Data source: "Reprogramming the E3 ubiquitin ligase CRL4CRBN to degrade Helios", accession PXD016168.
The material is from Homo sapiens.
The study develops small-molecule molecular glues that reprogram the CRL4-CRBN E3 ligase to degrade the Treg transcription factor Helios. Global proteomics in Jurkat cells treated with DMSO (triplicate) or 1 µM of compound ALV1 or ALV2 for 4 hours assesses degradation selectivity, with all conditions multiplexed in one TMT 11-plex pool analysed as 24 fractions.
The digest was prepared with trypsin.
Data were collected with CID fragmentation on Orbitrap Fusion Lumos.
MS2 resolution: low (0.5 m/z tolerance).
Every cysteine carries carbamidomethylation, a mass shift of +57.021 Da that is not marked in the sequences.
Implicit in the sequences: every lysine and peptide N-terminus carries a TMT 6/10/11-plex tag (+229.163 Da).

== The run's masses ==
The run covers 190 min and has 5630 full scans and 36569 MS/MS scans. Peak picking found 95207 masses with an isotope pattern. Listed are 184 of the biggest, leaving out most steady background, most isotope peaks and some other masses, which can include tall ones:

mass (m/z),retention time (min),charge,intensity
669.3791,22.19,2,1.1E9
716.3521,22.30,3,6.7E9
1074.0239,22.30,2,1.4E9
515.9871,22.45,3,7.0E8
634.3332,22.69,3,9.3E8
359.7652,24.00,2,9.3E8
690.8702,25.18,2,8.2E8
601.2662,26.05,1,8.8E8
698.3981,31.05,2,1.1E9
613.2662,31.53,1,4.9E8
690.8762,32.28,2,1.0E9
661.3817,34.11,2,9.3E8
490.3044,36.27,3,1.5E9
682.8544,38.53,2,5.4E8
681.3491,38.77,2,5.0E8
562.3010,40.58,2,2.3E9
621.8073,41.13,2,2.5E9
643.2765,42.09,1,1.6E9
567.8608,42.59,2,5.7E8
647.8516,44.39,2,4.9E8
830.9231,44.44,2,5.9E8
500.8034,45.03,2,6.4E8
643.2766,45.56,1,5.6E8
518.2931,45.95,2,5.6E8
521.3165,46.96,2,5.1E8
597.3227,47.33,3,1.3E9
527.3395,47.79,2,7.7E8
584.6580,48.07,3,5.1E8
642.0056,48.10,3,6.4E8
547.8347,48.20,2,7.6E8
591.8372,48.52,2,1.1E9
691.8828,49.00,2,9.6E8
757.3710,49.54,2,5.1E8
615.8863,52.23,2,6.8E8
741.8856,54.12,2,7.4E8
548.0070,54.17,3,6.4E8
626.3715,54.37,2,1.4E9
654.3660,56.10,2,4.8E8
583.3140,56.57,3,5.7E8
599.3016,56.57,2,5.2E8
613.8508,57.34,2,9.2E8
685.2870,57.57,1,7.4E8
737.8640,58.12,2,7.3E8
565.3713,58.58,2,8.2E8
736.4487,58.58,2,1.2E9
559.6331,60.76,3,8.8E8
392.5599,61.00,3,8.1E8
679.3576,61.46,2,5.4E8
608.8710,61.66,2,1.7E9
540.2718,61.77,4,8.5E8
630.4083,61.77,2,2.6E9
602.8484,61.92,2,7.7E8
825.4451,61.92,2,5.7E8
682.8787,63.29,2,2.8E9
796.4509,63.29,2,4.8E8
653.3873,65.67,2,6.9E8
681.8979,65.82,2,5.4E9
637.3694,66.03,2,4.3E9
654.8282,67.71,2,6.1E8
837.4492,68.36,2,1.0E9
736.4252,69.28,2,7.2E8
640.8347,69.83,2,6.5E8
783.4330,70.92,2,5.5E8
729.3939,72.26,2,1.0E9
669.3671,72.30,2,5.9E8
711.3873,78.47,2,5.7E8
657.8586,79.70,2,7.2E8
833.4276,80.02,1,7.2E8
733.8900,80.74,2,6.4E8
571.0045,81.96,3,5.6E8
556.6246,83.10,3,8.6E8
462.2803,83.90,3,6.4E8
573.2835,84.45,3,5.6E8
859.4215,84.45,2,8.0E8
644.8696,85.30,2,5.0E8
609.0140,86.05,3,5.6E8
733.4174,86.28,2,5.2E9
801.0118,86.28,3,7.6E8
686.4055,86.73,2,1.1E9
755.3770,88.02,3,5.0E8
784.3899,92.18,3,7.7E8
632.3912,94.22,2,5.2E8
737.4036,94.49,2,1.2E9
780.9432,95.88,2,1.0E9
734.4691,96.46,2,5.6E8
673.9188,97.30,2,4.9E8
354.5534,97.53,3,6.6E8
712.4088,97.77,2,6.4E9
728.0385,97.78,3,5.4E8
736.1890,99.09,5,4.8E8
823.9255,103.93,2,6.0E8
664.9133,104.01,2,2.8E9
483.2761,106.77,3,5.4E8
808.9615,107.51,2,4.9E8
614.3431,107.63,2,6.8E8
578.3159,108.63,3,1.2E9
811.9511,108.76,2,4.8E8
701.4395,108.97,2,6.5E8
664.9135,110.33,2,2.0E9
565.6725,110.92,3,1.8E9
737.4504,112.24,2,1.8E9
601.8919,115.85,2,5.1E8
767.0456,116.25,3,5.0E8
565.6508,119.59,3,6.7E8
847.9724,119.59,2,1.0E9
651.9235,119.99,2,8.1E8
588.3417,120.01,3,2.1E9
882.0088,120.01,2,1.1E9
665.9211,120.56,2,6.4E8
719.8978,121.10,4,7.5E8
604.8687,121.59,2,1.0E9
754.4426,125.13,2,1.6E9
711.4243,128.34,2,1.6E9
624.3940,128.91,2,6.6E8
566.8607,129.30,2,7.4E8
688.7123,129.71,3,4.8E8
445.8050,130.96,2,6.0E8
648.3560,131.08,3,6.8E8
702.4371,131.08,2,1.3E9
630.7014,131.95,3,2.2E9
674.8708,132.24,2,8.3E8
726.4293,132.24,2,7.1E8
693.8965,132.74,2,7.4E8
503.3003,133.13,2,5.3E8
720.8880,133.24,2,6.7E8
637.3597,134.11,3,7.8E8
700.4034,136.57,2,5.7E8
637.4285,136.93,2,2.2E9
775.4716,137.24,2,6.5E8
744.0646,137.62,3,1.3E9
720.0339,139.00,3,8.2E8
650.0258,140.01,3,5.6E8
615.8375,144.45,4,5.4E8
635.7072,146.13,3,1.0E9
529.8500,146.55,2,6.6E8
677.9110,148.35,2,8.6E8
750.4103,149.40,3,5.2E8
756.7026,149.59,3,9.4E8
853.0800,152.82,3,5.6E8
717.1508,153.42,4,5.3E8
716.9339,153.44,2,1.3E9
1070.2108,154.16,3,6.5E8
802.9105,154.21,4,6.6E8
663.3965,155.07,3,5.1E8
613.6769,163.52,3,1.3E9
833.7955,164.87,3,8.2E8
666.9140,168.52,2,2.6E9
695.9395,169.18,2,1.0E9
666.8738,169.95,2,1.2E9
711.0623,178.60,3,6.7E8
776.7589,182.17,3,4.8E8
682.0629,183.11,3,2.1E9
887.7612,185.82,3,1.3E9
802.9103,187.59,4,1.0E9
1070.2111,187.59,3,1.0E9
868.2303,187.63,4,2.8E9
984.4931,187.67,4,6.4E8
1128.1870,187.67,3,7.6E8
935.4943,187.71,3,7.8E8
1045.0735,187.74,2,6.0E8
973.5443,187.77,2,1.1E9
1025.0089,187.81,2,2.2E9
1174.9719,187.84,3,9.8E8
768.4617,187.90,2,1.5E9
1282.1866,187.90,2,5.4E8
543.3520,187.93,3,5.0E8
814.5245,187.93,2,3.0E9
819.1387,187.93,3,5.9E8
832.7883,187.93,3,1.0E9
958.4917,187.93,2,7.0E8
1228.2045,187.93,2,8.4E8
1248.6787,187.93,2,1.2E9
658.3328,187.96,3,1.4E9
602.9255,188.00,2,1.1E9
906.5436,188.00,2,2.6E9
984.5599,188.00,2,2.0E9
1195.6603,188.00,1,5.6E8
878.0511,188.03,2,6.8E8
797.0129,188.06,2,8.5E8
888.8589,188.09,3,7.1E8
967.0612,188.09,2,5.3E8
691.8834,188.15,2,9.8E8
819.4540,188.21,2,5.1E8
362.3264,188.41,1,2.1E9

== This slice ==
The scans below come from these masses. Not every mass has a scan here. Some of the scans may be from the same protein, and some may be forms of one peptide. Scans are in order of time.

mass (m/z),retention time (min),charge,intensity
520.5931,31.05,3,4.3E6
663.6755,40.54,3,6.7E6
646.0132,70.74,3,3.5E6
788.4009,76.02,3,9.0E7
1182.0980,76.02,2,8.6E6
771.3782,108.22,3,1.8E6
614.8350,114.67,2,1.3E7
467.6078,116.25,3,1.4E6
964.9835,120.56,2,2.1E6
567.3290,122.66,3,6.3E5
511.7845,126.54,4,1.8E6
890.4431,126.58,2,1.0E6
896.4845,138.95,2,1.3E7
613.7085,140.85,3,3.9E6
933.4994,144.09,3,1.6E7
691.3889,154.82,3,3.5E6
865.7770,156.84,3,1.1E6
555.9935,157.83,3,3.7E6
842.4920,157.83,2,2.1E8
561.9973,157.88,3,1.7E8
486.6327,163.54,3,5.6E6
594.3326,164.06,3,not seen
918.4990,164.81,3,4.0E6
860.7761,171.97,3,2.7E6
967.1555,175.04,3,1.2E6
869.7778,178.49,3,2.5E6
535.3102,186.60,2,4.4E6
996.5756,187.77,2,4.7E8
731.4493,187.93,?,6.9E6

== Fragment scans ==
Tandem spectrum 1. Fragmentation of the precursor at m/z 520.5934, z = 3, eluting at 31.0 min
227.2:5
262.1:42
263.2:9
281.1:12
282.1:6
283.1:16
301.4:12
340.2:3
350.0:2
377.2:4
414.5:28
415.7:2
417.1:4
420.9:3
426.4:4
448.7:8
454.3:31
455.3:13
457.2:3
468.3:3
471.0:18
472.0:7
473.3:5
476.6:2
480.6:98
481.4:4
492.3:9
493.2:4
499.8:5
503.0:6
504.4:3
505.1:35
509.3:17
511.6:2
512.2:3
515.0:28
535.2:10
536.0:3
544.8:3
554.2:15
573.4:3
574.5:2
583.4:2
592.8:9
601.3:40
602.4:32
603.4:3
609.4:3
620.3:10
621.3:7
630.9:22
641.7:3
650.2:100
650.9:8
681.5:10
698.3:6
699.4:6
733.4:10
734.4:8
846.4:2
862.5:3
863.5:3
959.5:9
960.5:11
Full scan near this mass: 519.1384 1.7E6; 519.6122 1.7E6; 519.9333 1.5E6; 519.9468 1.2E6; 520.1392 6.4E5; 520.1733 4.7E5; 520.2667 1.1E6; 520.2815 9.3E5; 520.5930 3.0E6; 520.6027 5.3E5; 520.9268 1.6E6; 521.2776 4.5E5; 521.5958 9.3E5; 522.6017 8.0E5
Sequence: SHFPELQDDSR
Conf.: almost certain, 99%
Assignments: 262.1 y2 | 377.2 y3 | 492.3 y4 | 620.3 y5 | 733.4 y6 | 862.5 y7 | 959.5 y8 | 480.6 y8++ | 554.2 y9++ | 454.3 b2 | 601.3 b3 | 301.4 b3++ | 698.3 b4 | 414.5 b5++ | 471.0 b6++ | 535.2 b7++ | 592.8 b8++ | 650.2 b9++ | 426.4 a2 | 573.4 a3 | 515.0 precursor-H2O+++ | 455.3 b2 13C | 493.2 y4 13C

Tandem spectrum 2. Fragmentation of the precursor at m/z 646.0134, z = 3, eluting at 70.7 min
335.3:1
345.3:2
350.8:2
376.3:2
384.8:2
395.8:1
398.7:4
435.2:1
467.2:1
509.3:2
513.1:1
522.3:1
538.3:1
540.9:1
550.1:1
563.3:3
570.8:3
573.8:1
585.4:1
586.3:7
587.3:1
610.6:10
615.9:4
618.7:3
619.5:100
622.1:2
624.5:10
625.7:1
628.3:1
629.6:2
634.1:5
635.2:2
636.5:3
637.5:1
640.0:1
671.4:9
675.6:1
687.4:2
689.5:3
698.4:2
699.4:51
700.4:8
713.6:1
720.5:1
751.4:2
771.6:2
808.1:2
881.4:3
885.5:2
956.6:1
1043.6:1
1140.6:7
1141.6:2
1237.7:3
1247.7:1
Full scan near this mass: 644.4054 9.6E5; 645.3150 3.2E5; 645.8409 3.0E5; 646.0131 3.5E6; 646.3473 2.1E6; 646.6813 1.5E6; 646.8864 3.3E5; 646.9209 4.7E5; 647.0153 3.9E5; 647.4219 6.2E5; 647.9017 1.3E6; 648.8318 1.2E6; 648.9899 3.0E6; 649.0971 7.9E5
Sequence: DSPGIPPSANAHQLFR
Conf.: almost certain, 99%
Assignments: 563.3 y4 | 885.5 y7 | 956.6 y8 | 1043.6 y9 | 1140.6 y10 | 570.8 y10++ | 1237.7 y11 | 619.5 y11++ | 345.3 b1 | 586.3 b4 | 699.4 b5 | 398.7 b6++ | 751.4 b13++ | 808.1 b14++ | 881.4 b15++ | 671.4 a5 | 610.6 y11-H2O++ or b11-NH3++ | 587.3 b4 13C | 1141.6 y10 13C

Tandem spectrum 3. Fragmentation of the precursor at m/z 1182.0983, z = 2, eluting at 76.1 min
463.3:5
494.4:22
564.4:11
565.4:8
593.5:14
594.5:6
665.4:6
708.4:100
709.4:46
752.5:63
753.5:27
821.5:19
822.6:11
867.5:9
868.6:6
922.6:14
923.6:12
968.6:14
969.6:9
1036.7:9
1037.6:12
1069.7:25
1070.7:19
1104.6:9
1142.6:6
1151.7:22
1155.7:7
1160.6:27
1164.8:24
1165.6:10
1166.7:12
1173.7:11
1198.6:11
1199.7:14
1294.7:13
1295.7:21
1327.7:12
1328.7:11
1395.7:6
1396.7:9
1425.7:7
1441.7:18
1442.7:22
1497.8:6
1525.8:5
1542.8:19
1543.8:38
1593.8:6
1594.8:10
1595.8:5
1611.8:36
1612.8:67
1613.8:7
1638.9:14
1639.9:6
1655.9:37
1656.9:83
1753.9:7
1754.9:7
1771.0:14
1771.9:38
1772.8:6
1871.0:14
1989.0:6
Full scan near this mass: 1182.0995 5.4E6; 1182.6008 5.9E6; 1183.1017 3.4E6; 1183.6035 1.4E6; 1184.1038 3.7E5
Sequence: TYVDLTNEETTDSTTSK
Conf.: almost certain, 99%
Assignments: 463.3 y2 | 564.4 y3 | 665.4 y4 | 752.5 y5 | 867.5 y6 | 968.6 y7 | 1069.7 y8 | 1198.6 y9 | 1327.7 y10 | 1441.7 y11 | 1542.8 y12 | 1655.9 y13 | 1771.0 y14 | 494.4 b2 | 593.5 b3 | 708.4 b4 | 821.5 b5 | 922.6 b6 | 1036.7 b7 | 1294.7 b9 | 1395.7 b10 | 1611.8 b12 | 1525.8 y12-NH3 | 1638.9 y13-NH3 | 1753.9 y14-NH3 | 1593.8 b12-H2O | 1594.8 b12-NH3 | 1771.9 a14 | 594.5 b3 13C | 709.4 b4 13C | 753.5 y5 13C | 822.6 b5 13C | 868.6 y6 13C | 969.6 y7 13C | 1070.7 y8 13C | 1328.7 y10 13C | 1595.8 b12-NH3 13C | 1639.9 y13-NH3 13C | 1754.9 y14-NH3 13C

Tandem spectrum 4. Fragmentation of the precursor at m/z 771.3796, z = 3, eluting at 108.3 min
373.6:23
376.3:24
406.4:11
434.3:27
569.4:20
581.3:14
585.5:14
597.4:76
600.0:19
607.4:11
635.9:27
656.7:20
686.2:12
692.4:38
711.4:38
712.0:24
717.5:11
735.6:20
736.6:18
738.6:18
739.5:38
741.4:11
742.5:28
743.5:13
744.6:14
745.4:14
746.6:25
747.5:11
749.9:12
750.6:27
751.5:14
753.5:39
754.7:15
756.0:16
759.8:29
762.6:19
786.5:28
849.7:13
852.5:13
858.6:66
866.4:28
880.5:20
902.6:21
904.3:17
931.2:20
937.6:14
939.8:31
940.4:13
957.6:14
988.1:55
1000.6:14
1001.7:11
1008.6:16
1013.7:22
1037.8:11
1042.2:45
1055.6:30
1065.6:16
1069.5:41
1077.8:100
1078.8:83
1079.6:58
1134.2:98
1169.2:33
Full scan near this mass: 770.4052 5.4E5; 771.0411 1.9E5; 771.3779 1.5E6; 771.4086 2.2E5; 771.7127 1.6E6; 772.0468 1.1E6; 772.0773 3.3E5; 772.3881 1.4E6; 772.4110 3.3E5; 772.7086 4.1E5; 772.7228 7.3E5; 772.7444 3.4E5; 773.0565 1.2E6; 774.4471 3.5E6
Sequence: GFYPWGQYNR[+28.0313]GGYGNYR
Conf.: highly likely, 85%
Alternative assignments: something unlisted [less likely, 15%]
Assignments: 786.5 y7 | 858.6 y14++ | 939.8 y15++ | 1013.7 y16++ | 597.4 b3 | 880.5 b5 | 937.6 b6 | 1065.6 b7 | 902.6 b13++ | 931.2 b14++ | 988.1 b15++ | 1069.5 b16++ | 711.4 y6-H2O | 406.4 a2 | 569.4 a3 | 434.3 b2 or y3-H2O

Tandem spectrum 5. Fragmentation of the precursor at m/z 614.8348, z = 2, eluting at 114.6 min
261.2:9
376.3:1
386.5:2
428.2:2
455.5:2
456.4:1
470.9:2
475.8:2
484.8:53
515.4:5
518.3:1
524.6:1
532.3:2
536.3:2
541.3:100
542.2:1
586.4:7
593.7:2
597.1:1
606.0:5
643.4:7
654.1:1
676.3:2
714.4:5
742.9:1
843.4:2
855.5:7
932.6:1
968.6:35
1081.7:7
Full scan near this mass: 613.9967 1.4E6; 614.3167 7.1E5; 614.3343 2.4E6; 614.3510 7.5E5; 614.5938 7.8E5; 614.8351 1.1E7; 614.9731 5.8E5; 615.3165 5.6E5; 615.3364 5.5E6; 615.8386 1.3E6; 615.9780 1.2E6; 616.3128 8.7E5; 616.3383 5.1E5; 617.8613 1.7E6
Sequence: GVEAGPDLLQ[+0.9840]
Conf.: almost certain, 99%
Assignments: 261.2 y2 | 714.4 y7 | 843.4 y8 | 386.5 b2 | 515.4 b3 | 855.5 b7 | 968.6 b8 | 1081.7 b9 | 606.0 precursor-H2O++

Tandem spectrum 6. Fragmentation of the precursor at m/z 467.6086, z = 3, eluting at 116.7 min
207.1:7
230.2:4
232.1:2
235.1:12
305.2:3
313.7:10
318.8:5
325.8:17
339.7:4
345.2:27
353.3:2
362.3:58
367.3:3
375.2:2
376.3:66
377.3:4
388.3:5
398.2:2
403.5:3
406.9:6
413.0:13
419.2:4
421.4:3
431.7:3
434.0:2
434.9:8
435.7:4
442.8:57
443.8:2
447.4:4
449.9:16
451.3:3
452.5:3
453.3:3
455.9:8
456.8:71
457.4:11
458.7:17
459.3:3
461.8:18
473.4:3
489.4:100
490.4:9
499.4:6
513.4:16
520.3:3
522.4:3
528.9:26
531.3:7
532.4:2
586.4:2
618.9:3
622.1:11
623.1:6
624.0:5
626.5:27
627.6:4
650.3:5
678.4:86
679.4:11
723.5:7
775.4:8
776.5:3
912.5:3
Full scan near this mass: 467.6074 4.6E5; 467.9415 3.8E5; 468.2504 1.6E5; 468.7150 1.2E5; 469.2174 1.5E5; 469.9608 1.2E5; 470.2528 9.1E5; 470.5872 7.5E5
Sequence: DWFPHIK
Conf.: almost certain, 99%
Assignments: 376.3 y1 | 489.4 y2 | 626.5 y3 | 313.7 y3++ | 723.5 y4 | 362.3 y4++ | 528.9 y6++ | 345.2 b1 | 531.3 b2 | 678.4 b3 | 775.4 b4 | 912.5 b5 | 456.8 b5++ | 650.3 a3 | 513.4 b6++ or b2-H2O | 461.8 precursor-H2O+++ | 377.3 y1 13C | 490.4 y2 13C | 532.4 b2 13C | 627.6 y3 13C | 679.4 b3 13C | 776.5 b4 13C

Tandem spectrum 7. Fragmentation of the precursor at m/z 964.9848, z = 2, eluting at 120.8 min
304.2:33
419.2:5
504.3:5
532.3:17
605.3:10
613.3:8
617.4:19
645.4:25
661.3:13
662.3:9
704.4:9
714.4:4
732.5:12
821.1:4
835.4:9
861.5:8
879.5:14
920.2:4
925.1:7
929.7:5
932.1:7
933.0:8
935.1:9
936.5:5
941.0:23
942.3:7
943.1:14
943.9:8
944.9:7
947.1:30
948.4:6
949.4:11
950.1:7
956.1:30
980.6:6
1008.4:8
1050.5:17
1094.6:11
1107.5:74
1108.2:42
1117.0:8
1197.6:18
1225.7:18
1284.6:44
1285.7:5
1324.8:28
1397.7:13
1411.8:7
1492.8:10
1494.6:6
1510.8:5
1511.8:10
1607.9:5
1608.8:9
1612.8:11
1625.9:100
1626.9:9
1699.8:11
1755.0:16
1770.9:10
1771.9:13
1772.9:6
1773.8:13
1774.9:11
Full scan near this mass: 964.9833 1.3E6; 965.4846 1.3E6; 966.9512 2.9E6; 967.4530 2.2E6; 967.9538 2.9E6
Sequence: STNISFTNMVSVDER
Conf.: almost certain, 99%
Assignments: 304.2 y2 | 419.2 y3 | 605.3 y5 | 704.4 y6 | 835.4 y7 | 949.4 y8 | 1050.5 y9 | 1197.6 y10 | 1284.6 y11 | 1397.7 y12 | 1511.8 y13 | 1612.8 y14 | 532.3 b3 | 645.4 b4 | 732.5 b5 | 879.5 b6 | 980.6 b7 | 1094.6 b8 | 1225.7 b9 | 1324.8 b10 | 1411.8 b11 | 1510.8 b12 | 1625.9 b13 | 1755.0 b14 | 1494.6 y13-NH3 | 714.4 b5-H2O | 861.5 b6-H2O | 1492.8 b12-H2O | 1607.9 b13-H2O | 1608.8 b13-NH3 | 504.3 a3 | 617.4 a4 | 956.1 precursor-H2O++ | 1285.7 y11 13C | 1626.9 b13 13C

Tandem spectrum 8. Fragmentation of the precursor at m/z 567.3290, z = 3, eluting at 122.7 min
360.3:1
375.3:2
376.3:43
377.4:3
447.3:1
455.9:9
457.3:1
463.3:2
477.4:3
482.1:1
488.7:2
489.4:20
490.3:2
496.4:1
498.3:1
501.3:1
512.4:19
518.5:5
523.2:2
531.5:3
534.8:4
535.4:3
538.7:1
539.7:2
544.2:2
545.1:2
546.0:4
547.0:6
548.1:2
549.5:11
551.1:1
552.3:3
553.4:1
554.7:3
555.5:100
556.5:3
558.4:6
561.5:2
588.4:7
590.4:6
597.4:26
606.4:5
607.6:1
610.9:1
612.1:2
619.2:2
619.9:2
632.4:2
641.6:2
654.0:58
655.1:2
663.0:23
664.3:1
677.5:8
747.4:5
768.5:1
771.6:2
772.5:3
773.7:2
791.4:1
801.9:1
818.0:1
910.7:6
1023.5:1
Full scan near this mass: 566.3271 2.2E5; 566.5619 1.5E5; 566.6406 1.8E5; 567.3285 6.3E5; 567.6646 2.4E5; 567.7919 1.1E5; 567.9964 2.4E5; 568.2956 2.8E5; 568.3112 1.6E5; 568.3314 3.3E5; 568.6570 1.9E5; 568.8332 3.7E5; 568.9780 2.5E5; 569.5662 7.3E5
Sequence: EAM[+15.9949]GIYISTLK
Conf.: almost certain, 99%
Assignments: 376.3 y1 | 489.4 y2 | 590.4 y3 | 677.5 y4 | 477.4 y6++ | 747.4 b5 | 455.9 b6++ | 512.4 b7++ | 555.5 b8++ | 663.0 b10++ | 772.5 y5-H2O | 597.4 b9-H2O++ | 654.0 b10-H2O++ | 377.4 y1 13C | 490.3 y2 13C | 773.7 y5-H2O 13C

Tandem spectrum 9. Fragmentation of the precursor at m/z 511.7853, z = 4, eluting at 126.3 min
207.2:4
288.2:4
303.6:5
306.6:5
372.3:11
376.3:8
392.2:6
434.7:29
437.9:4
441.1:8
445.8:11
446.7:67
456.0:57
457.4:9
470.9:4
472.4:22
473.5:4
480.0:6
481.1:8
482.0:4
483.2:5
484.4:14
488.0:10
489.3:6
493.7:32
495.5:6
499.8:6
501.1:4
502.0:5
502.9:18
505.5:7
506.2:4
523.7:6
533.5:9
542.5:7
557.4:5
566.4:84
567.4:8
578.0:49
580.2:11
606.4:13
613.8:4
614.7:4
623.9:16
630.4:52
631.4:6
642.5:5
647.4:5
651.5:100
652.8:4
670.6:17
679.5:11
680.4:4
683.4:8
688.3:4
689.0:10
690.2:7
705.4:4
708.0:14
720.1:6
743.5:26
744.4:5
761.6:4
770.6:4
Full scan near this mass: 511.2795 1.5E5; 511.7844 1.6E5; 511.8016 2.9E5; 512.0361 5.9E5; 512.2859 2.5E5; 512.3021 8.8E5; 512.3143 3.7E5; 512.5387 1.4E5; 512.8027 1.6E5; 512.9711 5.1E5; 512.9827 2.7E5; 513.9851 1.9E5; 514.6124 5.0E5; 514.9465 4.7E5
Sequence: SPSELFAQHIVTIVHH
Conf.: almost certain, 99%
Assignments: 392.2 y3 | 606.4 y5 | 705.4 y6 | 542.5 y9++ | 578.0 y10++ | 651.5 y11++ | 434.7 y11+++ | 708.0 y12++ | 630.4 b4 | 743.5 b5 | 670.6 b10++ | 770.6 b12++ | 533.5 y9-H2O++ | 631.4 b4 13C | 744.4 b5 13C

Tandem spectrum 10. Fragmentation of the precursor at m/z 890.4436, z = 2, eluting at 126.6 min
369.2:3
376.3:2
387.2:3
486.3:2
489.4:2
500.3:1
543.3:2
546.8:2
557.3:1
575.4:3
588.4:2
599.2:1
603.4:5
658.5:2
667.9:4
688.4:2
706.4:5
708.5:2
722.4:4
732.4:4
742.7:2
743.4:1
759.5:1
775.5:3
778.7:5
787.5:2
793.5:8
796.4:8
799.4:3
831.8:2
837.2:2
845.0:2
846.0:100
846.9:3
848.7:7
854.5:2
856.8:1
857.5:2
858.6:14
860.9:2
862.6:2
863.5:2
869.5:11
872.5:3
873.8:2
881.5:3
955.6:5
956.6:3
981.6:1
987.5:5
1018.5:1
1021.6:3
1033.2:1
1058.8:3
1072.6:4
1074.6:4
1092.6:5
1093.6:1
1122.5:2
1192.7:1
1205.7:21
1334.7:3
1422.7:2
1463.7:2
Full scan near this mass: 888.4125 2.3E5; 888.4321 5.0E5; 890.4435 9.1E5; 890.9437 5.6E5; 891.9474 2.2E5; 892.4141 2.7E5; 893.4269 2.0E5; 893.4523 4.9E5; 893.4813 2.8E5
Sequence: QGQYSPMAIEEQVA
Conf.: almost certain, 99%
Assignments: 575.4 y5 | 987.5 y9 | 706.4 b4 | 793.5 b5 | 1021.6 b7 | 1092.6 b8 | 1205.7 b9 | 1334.7 b10 | 1463.7 b11 | 775.5 b5-H2O | 387.2 a2 | 881.5 precursor-H2O++ | 1093.6 b8 13C

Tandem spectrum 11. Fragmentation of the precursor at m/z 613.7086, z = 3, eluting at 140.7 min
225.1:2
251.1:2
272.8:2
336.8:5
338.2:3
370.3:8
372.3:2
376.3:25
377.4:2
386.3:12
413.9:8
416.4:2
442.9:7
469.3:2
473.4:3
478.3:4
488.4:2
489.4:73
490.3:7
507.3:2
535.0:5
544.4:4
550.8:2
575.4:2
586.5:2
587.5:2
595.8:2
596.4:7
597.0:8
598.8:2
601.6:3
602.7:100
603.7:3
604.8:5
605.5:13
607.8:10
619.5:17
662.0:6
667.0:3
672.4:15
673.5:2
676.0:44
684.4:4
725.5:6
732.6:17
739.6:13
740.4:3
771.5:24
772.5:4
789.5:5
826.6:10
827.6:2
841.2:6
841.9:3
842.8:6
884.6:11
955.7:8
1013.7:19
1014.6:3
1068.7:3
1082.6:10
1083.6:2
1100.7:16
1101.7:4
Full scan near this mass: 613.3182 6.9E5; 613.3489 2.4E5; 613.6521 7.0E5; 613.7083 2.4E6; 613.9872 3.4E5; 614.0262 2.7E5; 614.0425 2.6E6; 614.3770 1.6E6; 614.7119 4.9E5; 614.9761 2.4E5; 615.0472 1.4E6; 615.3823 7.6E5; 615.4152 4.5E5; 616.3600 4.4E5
Sequence: SVQQVIESHLLK
Conf.: almost certain, 99%
Assignments: 376.3 y1 | 489.4 y2 | 602.7 y3 | 739.6 y4 | 370.3 y4++ | 826.6 y5 | 413.9 y5++ | 955.7 y6 | 478.3 y6++ | 1068.7 y7 | 535.0 y7++ | 416.4 b2 | 544.4 b3 | 672.4 b4 | 771.5 b5 | 386.3 b5++ | 884.6 b6 | 442.9 b6++ | 1013.7 b7 | 507.3 b7++ | 1100.7 b8 | 619.5 b9++ | 676.0 b10++ | 732.6 b11++ | 1082.6 b8-H2O | 607.8 precursor-H2O+++ | 377.4 y1 13C | 490.3 y2 13C | 603.7 y3 13C | 673.5 b4 13C | 740.4 y4 13C | 772.5 b5 13C | 827.6 y5 13C | 1014.6 b7 13C | 1083.6 b8-H2O 13C | 1101.7 b8 13C

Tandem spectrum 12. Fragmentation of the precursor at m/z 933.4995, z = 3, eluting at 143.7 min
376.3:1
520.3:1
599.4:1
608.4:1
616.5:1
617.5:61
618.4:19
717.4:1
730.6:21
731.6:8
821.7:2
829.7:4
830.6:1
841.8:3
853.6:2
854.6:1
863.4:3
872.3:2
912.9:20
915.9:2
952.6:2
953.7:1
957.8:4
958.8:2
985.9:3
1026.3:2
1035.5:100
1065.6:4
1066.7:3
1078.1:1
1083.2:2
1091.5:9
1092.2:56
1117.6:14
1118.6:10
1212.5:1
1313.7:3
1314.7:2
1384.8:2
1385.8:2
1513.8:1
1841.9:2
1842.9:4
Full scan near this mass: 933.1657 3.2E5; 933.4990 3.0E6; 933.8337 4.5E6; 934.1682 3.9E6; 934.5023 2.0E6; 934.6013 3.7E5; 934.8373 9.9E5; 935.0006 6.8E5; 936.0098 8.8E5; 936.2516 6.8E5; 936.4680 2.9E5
Sequence: ADSDVADDVPVAQETVQVIPGSK
Conf.: almost certain, 99%
Assignments: 617.5 y4 | 730.6 y5 | 829.7 y6 | 957.8 y7 | 841.8 y14++ | 717.4 b5 | 1117.6 b9 | 1313.7 b11 | 1384.8 b12 | 1841.9 b16 | 985.9 b17++ | 1026.3 b18-H2O++ | 912.9 b16-H2O++ or b16-NH3++ | 1091.5 y19++ or b19++ | 731.6 y5 13C | 830.6 y6 13C | 958.8 y7 13C | 1118.6 b9 13C | 1314.7 b11 13C | 1385.8 b12 13C

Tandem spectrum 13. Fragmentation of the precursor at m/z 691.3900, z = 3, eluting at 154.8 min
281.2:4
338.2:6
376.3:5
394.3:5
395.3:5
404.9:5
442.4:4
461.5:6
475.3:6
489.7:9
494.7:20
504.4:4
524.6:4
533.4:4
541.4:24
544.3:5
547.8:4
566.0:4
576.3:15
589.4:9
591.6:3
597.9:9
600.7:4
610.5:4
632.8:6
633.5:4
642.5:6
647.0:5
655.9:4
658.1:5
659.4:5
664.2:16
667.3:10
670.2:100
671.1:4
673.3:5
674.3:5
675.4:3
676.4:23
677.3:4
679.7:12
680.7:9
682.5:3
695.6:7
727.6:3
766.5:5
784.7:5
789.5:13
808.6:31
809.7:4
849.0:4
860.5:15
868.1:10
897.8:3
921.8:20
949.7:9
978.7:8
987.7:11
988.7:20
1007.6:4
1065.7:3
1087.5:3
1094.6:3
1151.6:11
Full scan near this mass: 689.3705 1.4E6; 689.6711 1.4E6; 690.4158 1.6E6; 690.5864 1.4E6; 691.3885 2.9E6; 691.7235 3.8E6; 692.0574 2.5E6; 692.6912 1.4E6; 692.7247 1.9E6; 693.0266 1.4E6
Sequence: LVVPGLLGSM[+15.9949]ALSNHYR
Conf.: almost certain, 99%
Assignments: 338.2 y2 | 475.3 y3 | 589.4 y4 | 676.4 y5 | 789.5 y6 | 395.3 y6++ | 860.5 y7 | 1007.6 y8 | 504.4 y8++ | 1094.6 y9 | 547.8 y9++ | 1151.6 y10 | 576.3 y10++ | 632.8 y11++ | 766.5 y14++ | 442.4 b2 | 541.4 b3 | 695.6 b5 | 808.6 b6 | 921.8 b7 | 978.7 b8 | 489.7 b8++ | 1065.7 b9 | 533.4 b9++ | 642.5 b11++ | 868.1 b15++ | 949.7 b16++ | 659.4 y5-NH3 | 597.9 b10-H2O++ | 610.5 a4 | 677.3 y5 13C | 809.7 b6 13C

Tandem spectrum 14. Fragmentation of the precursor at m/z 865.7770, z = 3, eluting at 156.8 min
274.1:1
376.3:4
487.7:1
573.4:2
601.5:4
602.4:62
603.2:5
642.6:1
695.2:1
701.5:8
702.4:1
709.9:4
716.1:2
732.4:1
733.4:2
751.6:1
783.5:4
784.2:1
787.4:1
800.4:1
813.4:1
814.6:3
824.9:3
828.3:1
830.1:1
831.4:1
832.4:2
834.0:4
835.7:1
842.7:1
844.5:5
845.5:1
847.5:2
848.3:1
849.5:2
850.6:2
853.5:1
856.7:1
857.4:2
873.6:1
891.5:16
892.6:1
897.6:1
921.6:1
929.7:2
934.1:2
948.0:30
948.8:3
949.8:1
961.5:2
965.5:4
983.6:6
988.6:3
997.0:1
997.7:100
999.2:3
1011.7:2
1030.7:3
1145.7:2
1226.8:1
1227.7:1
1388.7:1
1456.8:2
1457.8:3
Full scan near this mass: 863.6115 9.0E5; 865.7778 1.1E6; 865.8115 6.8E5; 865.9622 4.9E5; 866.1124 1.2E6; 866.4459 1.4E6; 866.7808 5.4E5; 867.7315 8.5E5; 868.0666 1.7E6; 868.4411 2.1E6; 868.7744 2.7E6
Sequence: FHM[+15.9949]VDGNVSGEFTDLVPEK
Conf.: almost certain, 99%
Assignments: 376.3 y1 | 602.4 y3 | 701.5 y4 | 814.6 y5 | 1030.7 y7 | 832.4 y13++ | 573.4 b8++ | 709.9 b11++ | 783.5 b12++ | 834.0 b13++ | 891.5 b14++ | 948.0 b15++ | 997.7 b16++ | 824.9 b13-H2O++ | 988.6 b16-H2O++ | 603.2 y3 13C | 702.4 y4 13C

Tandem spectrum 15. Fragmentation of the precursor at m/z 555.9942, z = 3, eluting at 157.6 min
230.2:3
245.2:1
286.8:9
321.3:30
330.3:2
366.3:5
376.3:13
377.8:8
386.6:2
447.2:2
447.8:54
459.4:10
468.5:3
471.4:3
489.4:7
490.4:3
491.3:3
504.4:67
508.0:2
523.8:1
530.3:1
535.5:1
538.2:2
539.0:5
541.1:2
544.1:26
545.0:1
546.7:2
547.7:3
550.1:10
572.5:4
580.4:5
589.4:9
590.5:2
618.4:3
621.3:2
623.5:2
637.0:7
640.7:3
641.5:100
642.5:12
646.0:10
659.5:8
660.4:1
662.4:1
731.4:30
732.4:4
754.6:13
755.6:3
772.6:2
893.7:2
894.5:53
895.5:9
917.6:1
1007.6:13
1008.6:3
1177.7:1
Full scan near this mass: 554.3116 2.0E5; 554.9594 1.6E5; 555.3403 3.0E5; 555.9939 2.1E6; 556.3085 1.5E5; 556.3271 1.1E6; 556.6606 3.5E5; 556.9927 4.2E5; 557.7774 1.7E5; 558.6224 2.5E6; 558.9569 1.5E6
Relative to scan 8, the neutral mass is about 34.00 Da lighter. The peaks in common include that scan's y1 and y2. Moved by the same mass, divided by the ion's charge: scan 8's b8++ to 539.0.
Sequence: EAMGIYIS[-18.0106]TLK
Conf.: about even, 50%
Alternative assignments: EAMGIYIST[-18.0106]LK [about even, 40%]
Assignments (best match): 376.3 y1 | 489.4 y2 | 659.5 y4 | 772.6 y5 | 468.5 y6++ | 618.4 b4 | 731.4 b5 | 366.3 b5++ | 894.5 b6 | 447.8 b6++ | 1007.6 b7 | 504.4 b7++ | 539.0 b8++ | 1177.7 b9 | 589.4 b9++ | 471.4 y2-H2O | 572.5 y3-H2O | 641.5 y4-H2O | 754.6 y5-H2O | 377.8 y5-H2O++ | 459.4 y6-H2O++ | 580.4 b9-H2O++ | 637.0 b10-H2O++ | 550.1 precursor-H2O+++ | 490.4 y2 13C | 660.4 y4 13C | 732.4 b5 13C | 895.5 b6 13C | 1008.6 b7 13C

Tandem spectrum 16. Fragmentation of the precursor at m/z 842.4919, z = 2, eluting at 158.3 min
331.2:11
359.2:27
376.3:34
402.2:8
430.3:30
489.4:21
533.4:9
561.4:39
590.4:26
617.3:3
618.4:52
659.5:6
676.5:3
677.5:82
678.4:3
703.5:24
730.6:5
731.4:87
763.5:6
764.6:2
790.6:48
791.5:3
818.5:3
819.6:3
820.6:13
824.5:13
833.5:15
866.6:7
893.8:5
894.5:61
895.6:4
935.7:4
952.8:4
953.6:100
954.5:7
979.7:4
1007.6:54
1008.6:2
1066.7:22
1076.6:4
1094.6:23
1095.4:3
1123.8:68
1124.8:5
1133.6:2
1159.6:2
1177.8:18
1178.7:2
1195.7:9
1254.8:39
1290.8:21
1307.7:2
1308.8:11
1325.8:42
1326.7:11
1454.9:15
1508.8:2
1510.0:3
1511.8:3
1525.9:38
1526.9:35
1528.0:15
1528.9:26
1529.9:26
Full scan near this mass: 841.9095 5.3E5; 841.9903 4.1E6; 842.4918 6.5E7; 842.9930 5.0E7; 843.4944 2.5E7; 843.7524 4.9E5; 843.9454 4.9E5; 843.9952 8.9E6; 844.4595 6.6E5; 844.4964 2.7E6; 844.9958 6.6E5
Compared with scan 8, the neutral mass is about 16.00 Da lighter. The peaks in common include that scan's y1, y2, y3 and y4. Shifted by that mass: that scan's b5 to 731.4.
Sequence: EAMGIYISTLK
Conf.: almost certain, 99%
Assignments: 376.3 y1 | 489.4 y2 | 590.4 y3 | 677.5 y4 | 790.6 y5 | 953.6 y6 | 1066.7 y7 | 1123.8 y8 | 1254.8 y9 | 1325.8 y10 | 359.2 b1 | 430.3 b2 | 561.4 b3 | 618.4 b4 | 731.4 b5 | 894.5 b6 | 1007.6 b7 | 1094.6 b8 | 1195.7 b9 | 1308.8 b10 | 659.5 y4-H2O | 935.7 y6-H2O | 1307.7 y10-H2O | 1076.6 b8-H2O | 1177.8 b9-H2O | 1290.8 b10-H2O | 331.2 a1 | 402.2 a2 | 533.4 a3 | 703.5 a5 | 866.6 a6 | 833.5 precursor-H2O++ | 678.4 y4 13C | 791.5 y5 13C | 895.6 b6 13C | 954.5 y6 13C | 1008.6 b7 13C | 1124.8 y8 13C | 1326.7 y10 13C

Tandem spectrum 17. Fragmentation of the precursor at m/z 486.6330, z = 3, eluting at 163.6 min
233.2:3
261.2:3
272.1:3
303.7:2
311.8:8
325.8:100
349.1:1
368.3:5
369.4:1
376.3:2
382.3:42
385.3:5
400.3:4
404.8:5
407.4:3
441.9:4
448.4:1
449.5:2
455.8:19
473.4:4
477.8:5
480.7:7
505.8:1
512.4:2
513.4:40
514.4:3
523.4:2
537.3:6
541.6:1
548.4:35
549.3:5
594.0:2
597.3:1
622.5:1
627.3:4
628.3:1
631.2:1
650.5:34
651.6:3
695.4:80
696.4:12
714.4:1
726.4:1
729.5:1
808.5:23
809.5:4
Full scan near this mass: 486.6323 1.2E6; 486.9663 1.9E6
Sequence: GLLHIFYIPR
Conf.: almost certain, 99%
Assignments: 272.1 y2 | 385.3 y3 | 548.4 y4 | 695.4 y5 | 808.5 y6 | 404.8 y6++ | 473.4 y7++ | 400.3 b2 | 513.4 b3 | 650.5 b4 | 325.8 b4++ | 455.8 b6++ | 537.3 b7++ | 594.0 b8++ | 368.3 y3-NH3 | 382.3 b5++ or b2-H2O | 369.4 y3-NH3 13C | 514.4 b3 13C | 549.3 y4 13C | 651.6 b4 13C | 696.4 y5 13C | 809.5 y6 13C

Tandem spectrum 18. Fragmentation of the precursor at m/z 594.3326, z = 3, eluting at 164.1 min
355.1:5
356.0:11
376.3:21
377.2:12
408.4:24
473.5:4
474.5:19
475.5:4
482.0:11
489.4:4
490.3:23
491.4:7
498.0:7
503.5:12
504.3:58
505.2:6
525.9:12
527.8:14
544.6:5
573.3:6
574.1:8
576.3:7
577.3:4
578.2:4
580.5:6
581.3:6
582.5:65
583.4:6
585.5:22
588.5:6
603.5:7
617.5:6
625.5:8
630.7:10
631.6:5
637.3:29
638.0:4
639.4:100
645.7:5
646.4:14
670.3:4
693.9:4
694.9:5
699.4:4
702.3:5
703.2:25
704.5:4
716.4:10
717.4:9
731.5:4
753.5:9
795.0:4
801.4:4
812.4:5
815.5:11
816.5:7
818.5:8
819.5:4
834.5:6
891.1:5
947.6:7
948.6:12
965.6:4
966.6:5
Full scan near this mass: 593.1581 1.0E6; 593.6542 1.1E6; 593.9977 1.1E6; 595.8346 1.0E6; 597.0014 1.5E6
Sequence: no reliable match

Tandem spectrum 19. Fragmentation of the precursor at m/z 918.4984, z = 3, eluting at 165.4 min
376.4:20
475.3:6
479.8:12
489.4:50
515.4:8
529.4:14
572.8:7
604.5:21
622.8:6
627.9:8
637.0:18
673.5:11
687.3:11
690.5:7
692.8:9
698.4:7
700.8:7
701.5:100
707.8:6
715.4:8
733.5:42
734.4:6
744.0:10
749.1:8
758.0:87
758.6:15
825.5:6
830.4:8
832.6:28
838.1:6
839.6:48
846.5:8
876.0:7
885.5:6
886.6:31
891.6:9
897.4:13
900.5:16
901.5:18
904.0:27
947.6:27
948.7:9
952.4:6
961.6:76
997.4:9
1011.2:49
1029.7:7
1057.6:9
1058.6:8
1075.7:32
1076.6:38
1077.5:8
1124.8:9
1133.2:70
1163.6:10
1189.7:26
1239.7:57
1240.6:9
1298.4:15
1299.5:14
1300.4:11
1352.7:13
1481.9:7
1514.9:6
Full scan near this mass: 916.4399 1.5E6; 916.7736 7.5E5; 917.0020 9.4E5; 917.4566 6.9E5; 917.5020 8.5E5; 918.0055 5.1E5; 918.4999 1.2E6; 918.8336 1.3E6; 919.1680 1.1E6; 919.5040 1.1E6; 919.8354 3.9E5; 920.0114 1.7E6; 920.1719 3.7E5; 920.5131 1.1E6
Sequence: KQENVSQEIYEDVEDLK
Conf.: almost certain, 99%
Assignments: 376.4 y1 | 489.4 y2 | 604.5 y3 | 733.5 y4 | 832.6 y5 | 947.6 y6 | 1076.6 y7 | 1239.7 y8 | 1352.7 y9 | 1481.9 y10 | 479.8 b4++ | 1057.6 b5 | 529.4 b5++ | 637.0 b7++ | 701.5 b8++ | 1514.9 b9 | 758.0 b9++ | 839.6 b10++ | 904.0 b11++ | 961.6 b12++ | 1011.2 b13++ | 1075.7 b14++ | 1133.2 b15++ | 1189.7 b16++ | 749.1 b9-H2O++ | 1029.7 a5 | 734.4 y4 13C | 948.7 y6 13C | 1077.5 y7 13C | 1240.6 y8 13C

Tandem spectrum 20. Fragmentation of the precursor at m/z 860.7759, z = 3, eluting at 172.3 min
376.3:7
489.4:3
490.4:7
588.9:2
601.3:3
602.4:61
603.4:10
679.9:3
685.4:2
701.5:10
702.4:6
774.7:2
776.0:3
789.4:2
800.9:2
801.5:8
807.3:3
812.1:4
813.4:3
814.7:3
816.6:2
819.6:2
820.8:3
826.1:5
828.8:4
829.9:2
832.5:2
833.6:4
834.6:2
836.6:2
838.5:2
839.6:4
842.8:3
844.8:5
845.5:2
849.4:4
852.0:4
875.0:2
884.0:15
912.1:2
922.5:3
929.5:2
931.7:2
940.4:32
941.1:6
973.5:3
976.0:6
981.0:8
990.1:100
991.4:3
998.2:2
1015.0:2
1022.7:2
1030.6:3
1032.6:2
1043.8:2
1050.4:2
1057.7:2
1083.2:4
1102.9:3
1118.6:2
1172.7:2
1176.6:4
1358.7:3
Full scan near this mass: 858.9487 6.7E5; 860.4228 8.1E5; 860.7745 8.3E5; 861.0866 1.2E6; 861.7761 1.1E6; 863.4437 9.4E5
Compared with scan 14, this peptide measures about 15.00 Da lighter. Recurring here: scan 14's y1, y3, y4, y5 and y7. Moved by the same mass, divided by the ion's charge: that scan's b14++ to 884.0, b15++ to 940.4, b16++ to 990.1.
Sequence: FHMVDGN[+0.9840]VSGEFTDLVPEK
Conf.: more likely than not, 70%
Alternative assignments: something unlisted [less likely, 30%]
Assignments: 376.3 y1 | 602.4 y3 | 701.5 y4 | 814.7 y5 | 1030.6 y7 | 884.0 b14++ | 940.4 b15++ | 990.1 b16++ | 981.0 b16-H2O++ | 603.4 y3 13C

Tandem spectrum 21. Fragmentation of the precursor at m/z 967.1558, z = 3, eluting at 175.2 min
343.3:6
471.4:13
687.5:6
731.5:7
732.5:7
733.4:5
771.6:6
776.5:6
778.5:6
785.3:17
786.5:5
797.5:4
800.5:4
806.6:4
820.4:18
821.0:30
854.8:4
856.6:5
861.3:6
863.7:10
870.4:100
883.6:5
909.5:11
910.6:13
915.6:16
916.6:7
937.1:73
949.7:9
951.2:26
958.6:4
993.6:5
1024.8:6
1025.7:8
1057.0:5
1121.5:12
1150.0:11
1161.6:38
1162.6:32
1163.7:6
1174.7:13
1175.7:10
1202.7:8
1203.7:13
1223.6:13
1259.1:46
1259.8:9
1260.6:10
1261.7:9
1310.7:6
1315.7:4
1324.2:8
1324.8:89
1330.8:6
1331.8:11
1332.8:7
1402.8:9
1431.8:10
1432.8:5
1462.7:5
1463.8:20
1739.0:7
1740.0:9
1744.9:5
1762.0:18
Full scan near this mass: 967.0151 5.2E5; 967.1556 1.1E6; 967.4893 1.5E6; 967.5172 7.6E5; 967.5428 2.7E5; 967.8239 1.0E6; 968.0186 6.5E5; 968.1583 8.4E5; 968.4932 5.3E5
Sequence: TTGVVLDSGDGVTHAVPIYEGFAMPH
Conf.: almost certain, 99%
Assignments: 1161.6 y10 | 1260.6 y11 | 1331.8 y12 | 863.7 y16++ | 949.7 y18++ | 771.6 y22+++ | 687.5 b5 | 800.5 b6 | 915.6 b7 | 1174.7 b10 | 1330.8 b12 | 1431.8 b13 | 820.4 b15++ | 1739.0 b16 | 870.4 b16++ | 1121.5 b20++ | 1150.0 b21++ | 1223.6 b22++ | 1259.1 b23++ | 1324.2 b24++ | 471.4 b3-H2O | 909.5 b17-H2O++ | 1203.7 a11 | 785.3 b14++ or y14++ | 916.6 b7 13C | 1162.6 y10 13C | 1175.7 b10 13C | 1261.7 y11 13C | 1332.8 y12 13C | 1432.8 b13 13C | 1740.0 b16 13C

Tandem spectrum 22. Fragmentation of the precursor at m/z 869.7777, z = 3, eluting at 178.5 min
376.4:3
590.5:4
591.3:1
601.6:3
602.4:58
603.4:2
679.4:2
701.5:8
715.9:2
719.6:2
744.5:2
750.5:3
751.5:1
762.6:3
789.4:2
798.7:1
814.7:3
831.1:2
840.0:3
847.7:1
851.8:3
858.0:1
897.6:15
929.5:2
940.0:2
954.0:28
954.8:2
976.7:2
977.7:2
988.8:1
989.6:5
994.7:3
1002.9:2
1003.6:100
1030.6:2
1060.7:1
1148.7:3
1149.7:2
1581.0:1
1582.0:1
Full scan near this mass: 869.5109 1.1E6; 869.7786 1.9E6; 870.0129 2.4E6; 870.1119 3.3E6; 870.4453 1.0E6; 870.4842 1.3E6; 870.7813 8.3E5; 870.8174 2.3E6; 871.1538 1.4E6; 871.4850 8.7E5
Relative to scan 14, this peptide measures about 12.00 Da heavier. Shared peaks include that scan's y1, y3, y4 and y5. Moved by the same mass, divided by the ion's charge: that scan's b13++ to 840.0, b14++ to 897.6, b15++ to 954.0, b16++ to 1003.6.
Sequence: FHMVDGNVS[+27.9949]GEFTDLVPEK
Conf.: more likely than not, 65%
Alternative assignments: FHMVDGNVSGEFT[+27.9949]DLVPEK [less likely, 10%]; something unlisted [less likely, 25%]
Assignments (best match): 376.4 y1 | 602.4 y3 | 701.5 y4 | 814.7 y5 | 840.0 b13++ | 897.6 b14++ | 954.0 b15++ | 1003.6 b16++ | 994.7 b16-H2O++ | 603.4 y3 13C

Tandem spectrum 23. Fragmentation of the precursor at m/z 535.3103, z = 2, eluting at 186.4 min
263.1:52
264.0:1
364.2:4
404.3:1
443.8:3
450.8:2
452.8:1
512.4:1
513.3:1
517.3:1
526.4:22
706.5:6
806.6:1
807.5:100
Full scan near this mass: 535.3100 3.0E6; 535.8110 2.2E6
Sequence: VYTLTPF
Conf.: more likely than not, 65%
Alternative assignments: something unlisted [less likely, 35%]
Assignments: 263.1 y2 | 364.2 y3 | 706.5 b4 | 807.5 b5 | 526.4 precursor-H2O++

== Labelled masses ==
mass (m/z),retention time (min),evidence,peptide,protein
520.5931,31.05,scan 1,SHFPELQDDSR,RESF1
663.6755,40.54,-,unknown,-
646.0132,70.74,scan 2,DSPGIPPSANAHQLFR,RPS6KA3
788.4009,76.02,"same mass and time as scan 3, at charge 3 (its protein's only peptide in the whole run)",TYVDLTNEETTDSTTSK,TDP2 (rests on one peptide)
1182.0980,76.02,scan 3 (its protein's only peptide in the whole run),TYVDLTNEETTDSTTSK,TDP2 (rests on one peptide)
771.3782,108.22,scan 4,GFYPWGQYNR[+28.0313]GGYGNYR,THRAP3
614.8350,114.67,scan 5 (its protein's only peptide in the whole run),GVEAGPDLLQ[+0.9840],SYNCRIP (or a close relative) (rests on one peptide)
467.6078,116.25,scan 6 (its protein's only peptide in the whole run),DWFPHIK,DIP2C (rests on one peptide)
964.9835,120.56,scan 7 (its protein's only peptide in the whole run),STNISFTNMVSVDER,PRELID3B (rests on one peptide)
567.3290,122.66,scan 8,EAM[+15.9949]GIYISTLK,AHSA1
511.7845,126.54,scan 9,SPSELFAQHIVTIVHH,THRAP3
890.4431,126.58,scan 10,QGQYSPMAIEEQVA,ATP5F1A
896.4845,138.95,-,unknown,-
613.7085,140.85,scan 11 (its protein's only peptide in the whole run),SVQQVIESHLLK,ANKRA2 (rests on one peptide)
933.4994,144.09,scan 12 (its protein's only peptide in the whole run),ADSDVADDVPVAQETVQVIPGSK,OSBPL2 (rests on one peptide)
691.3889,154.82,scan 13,LVVPGLLGSM[+15.9949]ALSNHYR,FBXO3
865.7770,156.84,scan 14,FHM[+15.9949]VDGNVSGEFTDLVPEK,AHSA1
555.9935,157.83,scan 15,EAMGIYIS[-18.0106]TLK (site uncertain),AHSA1
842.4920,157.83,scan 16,EAMGIYISTLK,AHSA1
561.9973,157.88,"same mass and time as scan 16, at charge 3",EAMGIYISTLK,AHSA1
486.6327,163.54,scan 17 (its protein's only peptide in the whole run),GLLHIFYIPR,LY96 (rests on one peptide)
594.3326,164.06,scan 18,unknown,-
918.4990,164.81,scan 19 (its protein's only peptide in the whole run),KQENVSQEIYEDVEDLK,CFAP97 (rests on one peptide)
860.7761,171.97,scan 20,FHMVDGN[+0.9840]VSGEFTDLVPEK (uncertain),"AHSA1, if the peptide is right"
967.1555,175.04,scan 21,TTGVVLDSGDGVTHAVPIYEGFAMPH,ACTR1A (or a close relative)
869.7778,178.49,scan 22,FHMVDGNVS[+27.9949]GEFTDLVPEK (uncertain),"AHSA1, if the peptide is right"
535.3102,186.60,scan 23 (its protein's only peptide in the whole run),VYTLTPF (uncertain),"ARRB1, if the peptide is right (rests on one peptide)"
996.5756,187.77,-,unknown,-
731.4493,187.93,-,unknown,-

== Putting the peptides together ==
- Scans 4 and 9: 2 peptides of Thyroid hormone receptor-associated protein 3 (THRAP3, Q9Y2W1). These scans cover residues 92-108 and 622-637 of its 955 residues.
- Scans 8, 14, 15 and 16: 2 peptides of Activator of 90 kDa heat shock protein ATPase homolog 1 (AHSA1, O95433). These scans cover residues 146-156 and 250-268 of its 338 residues. Scans 20 and 22 may belong here too.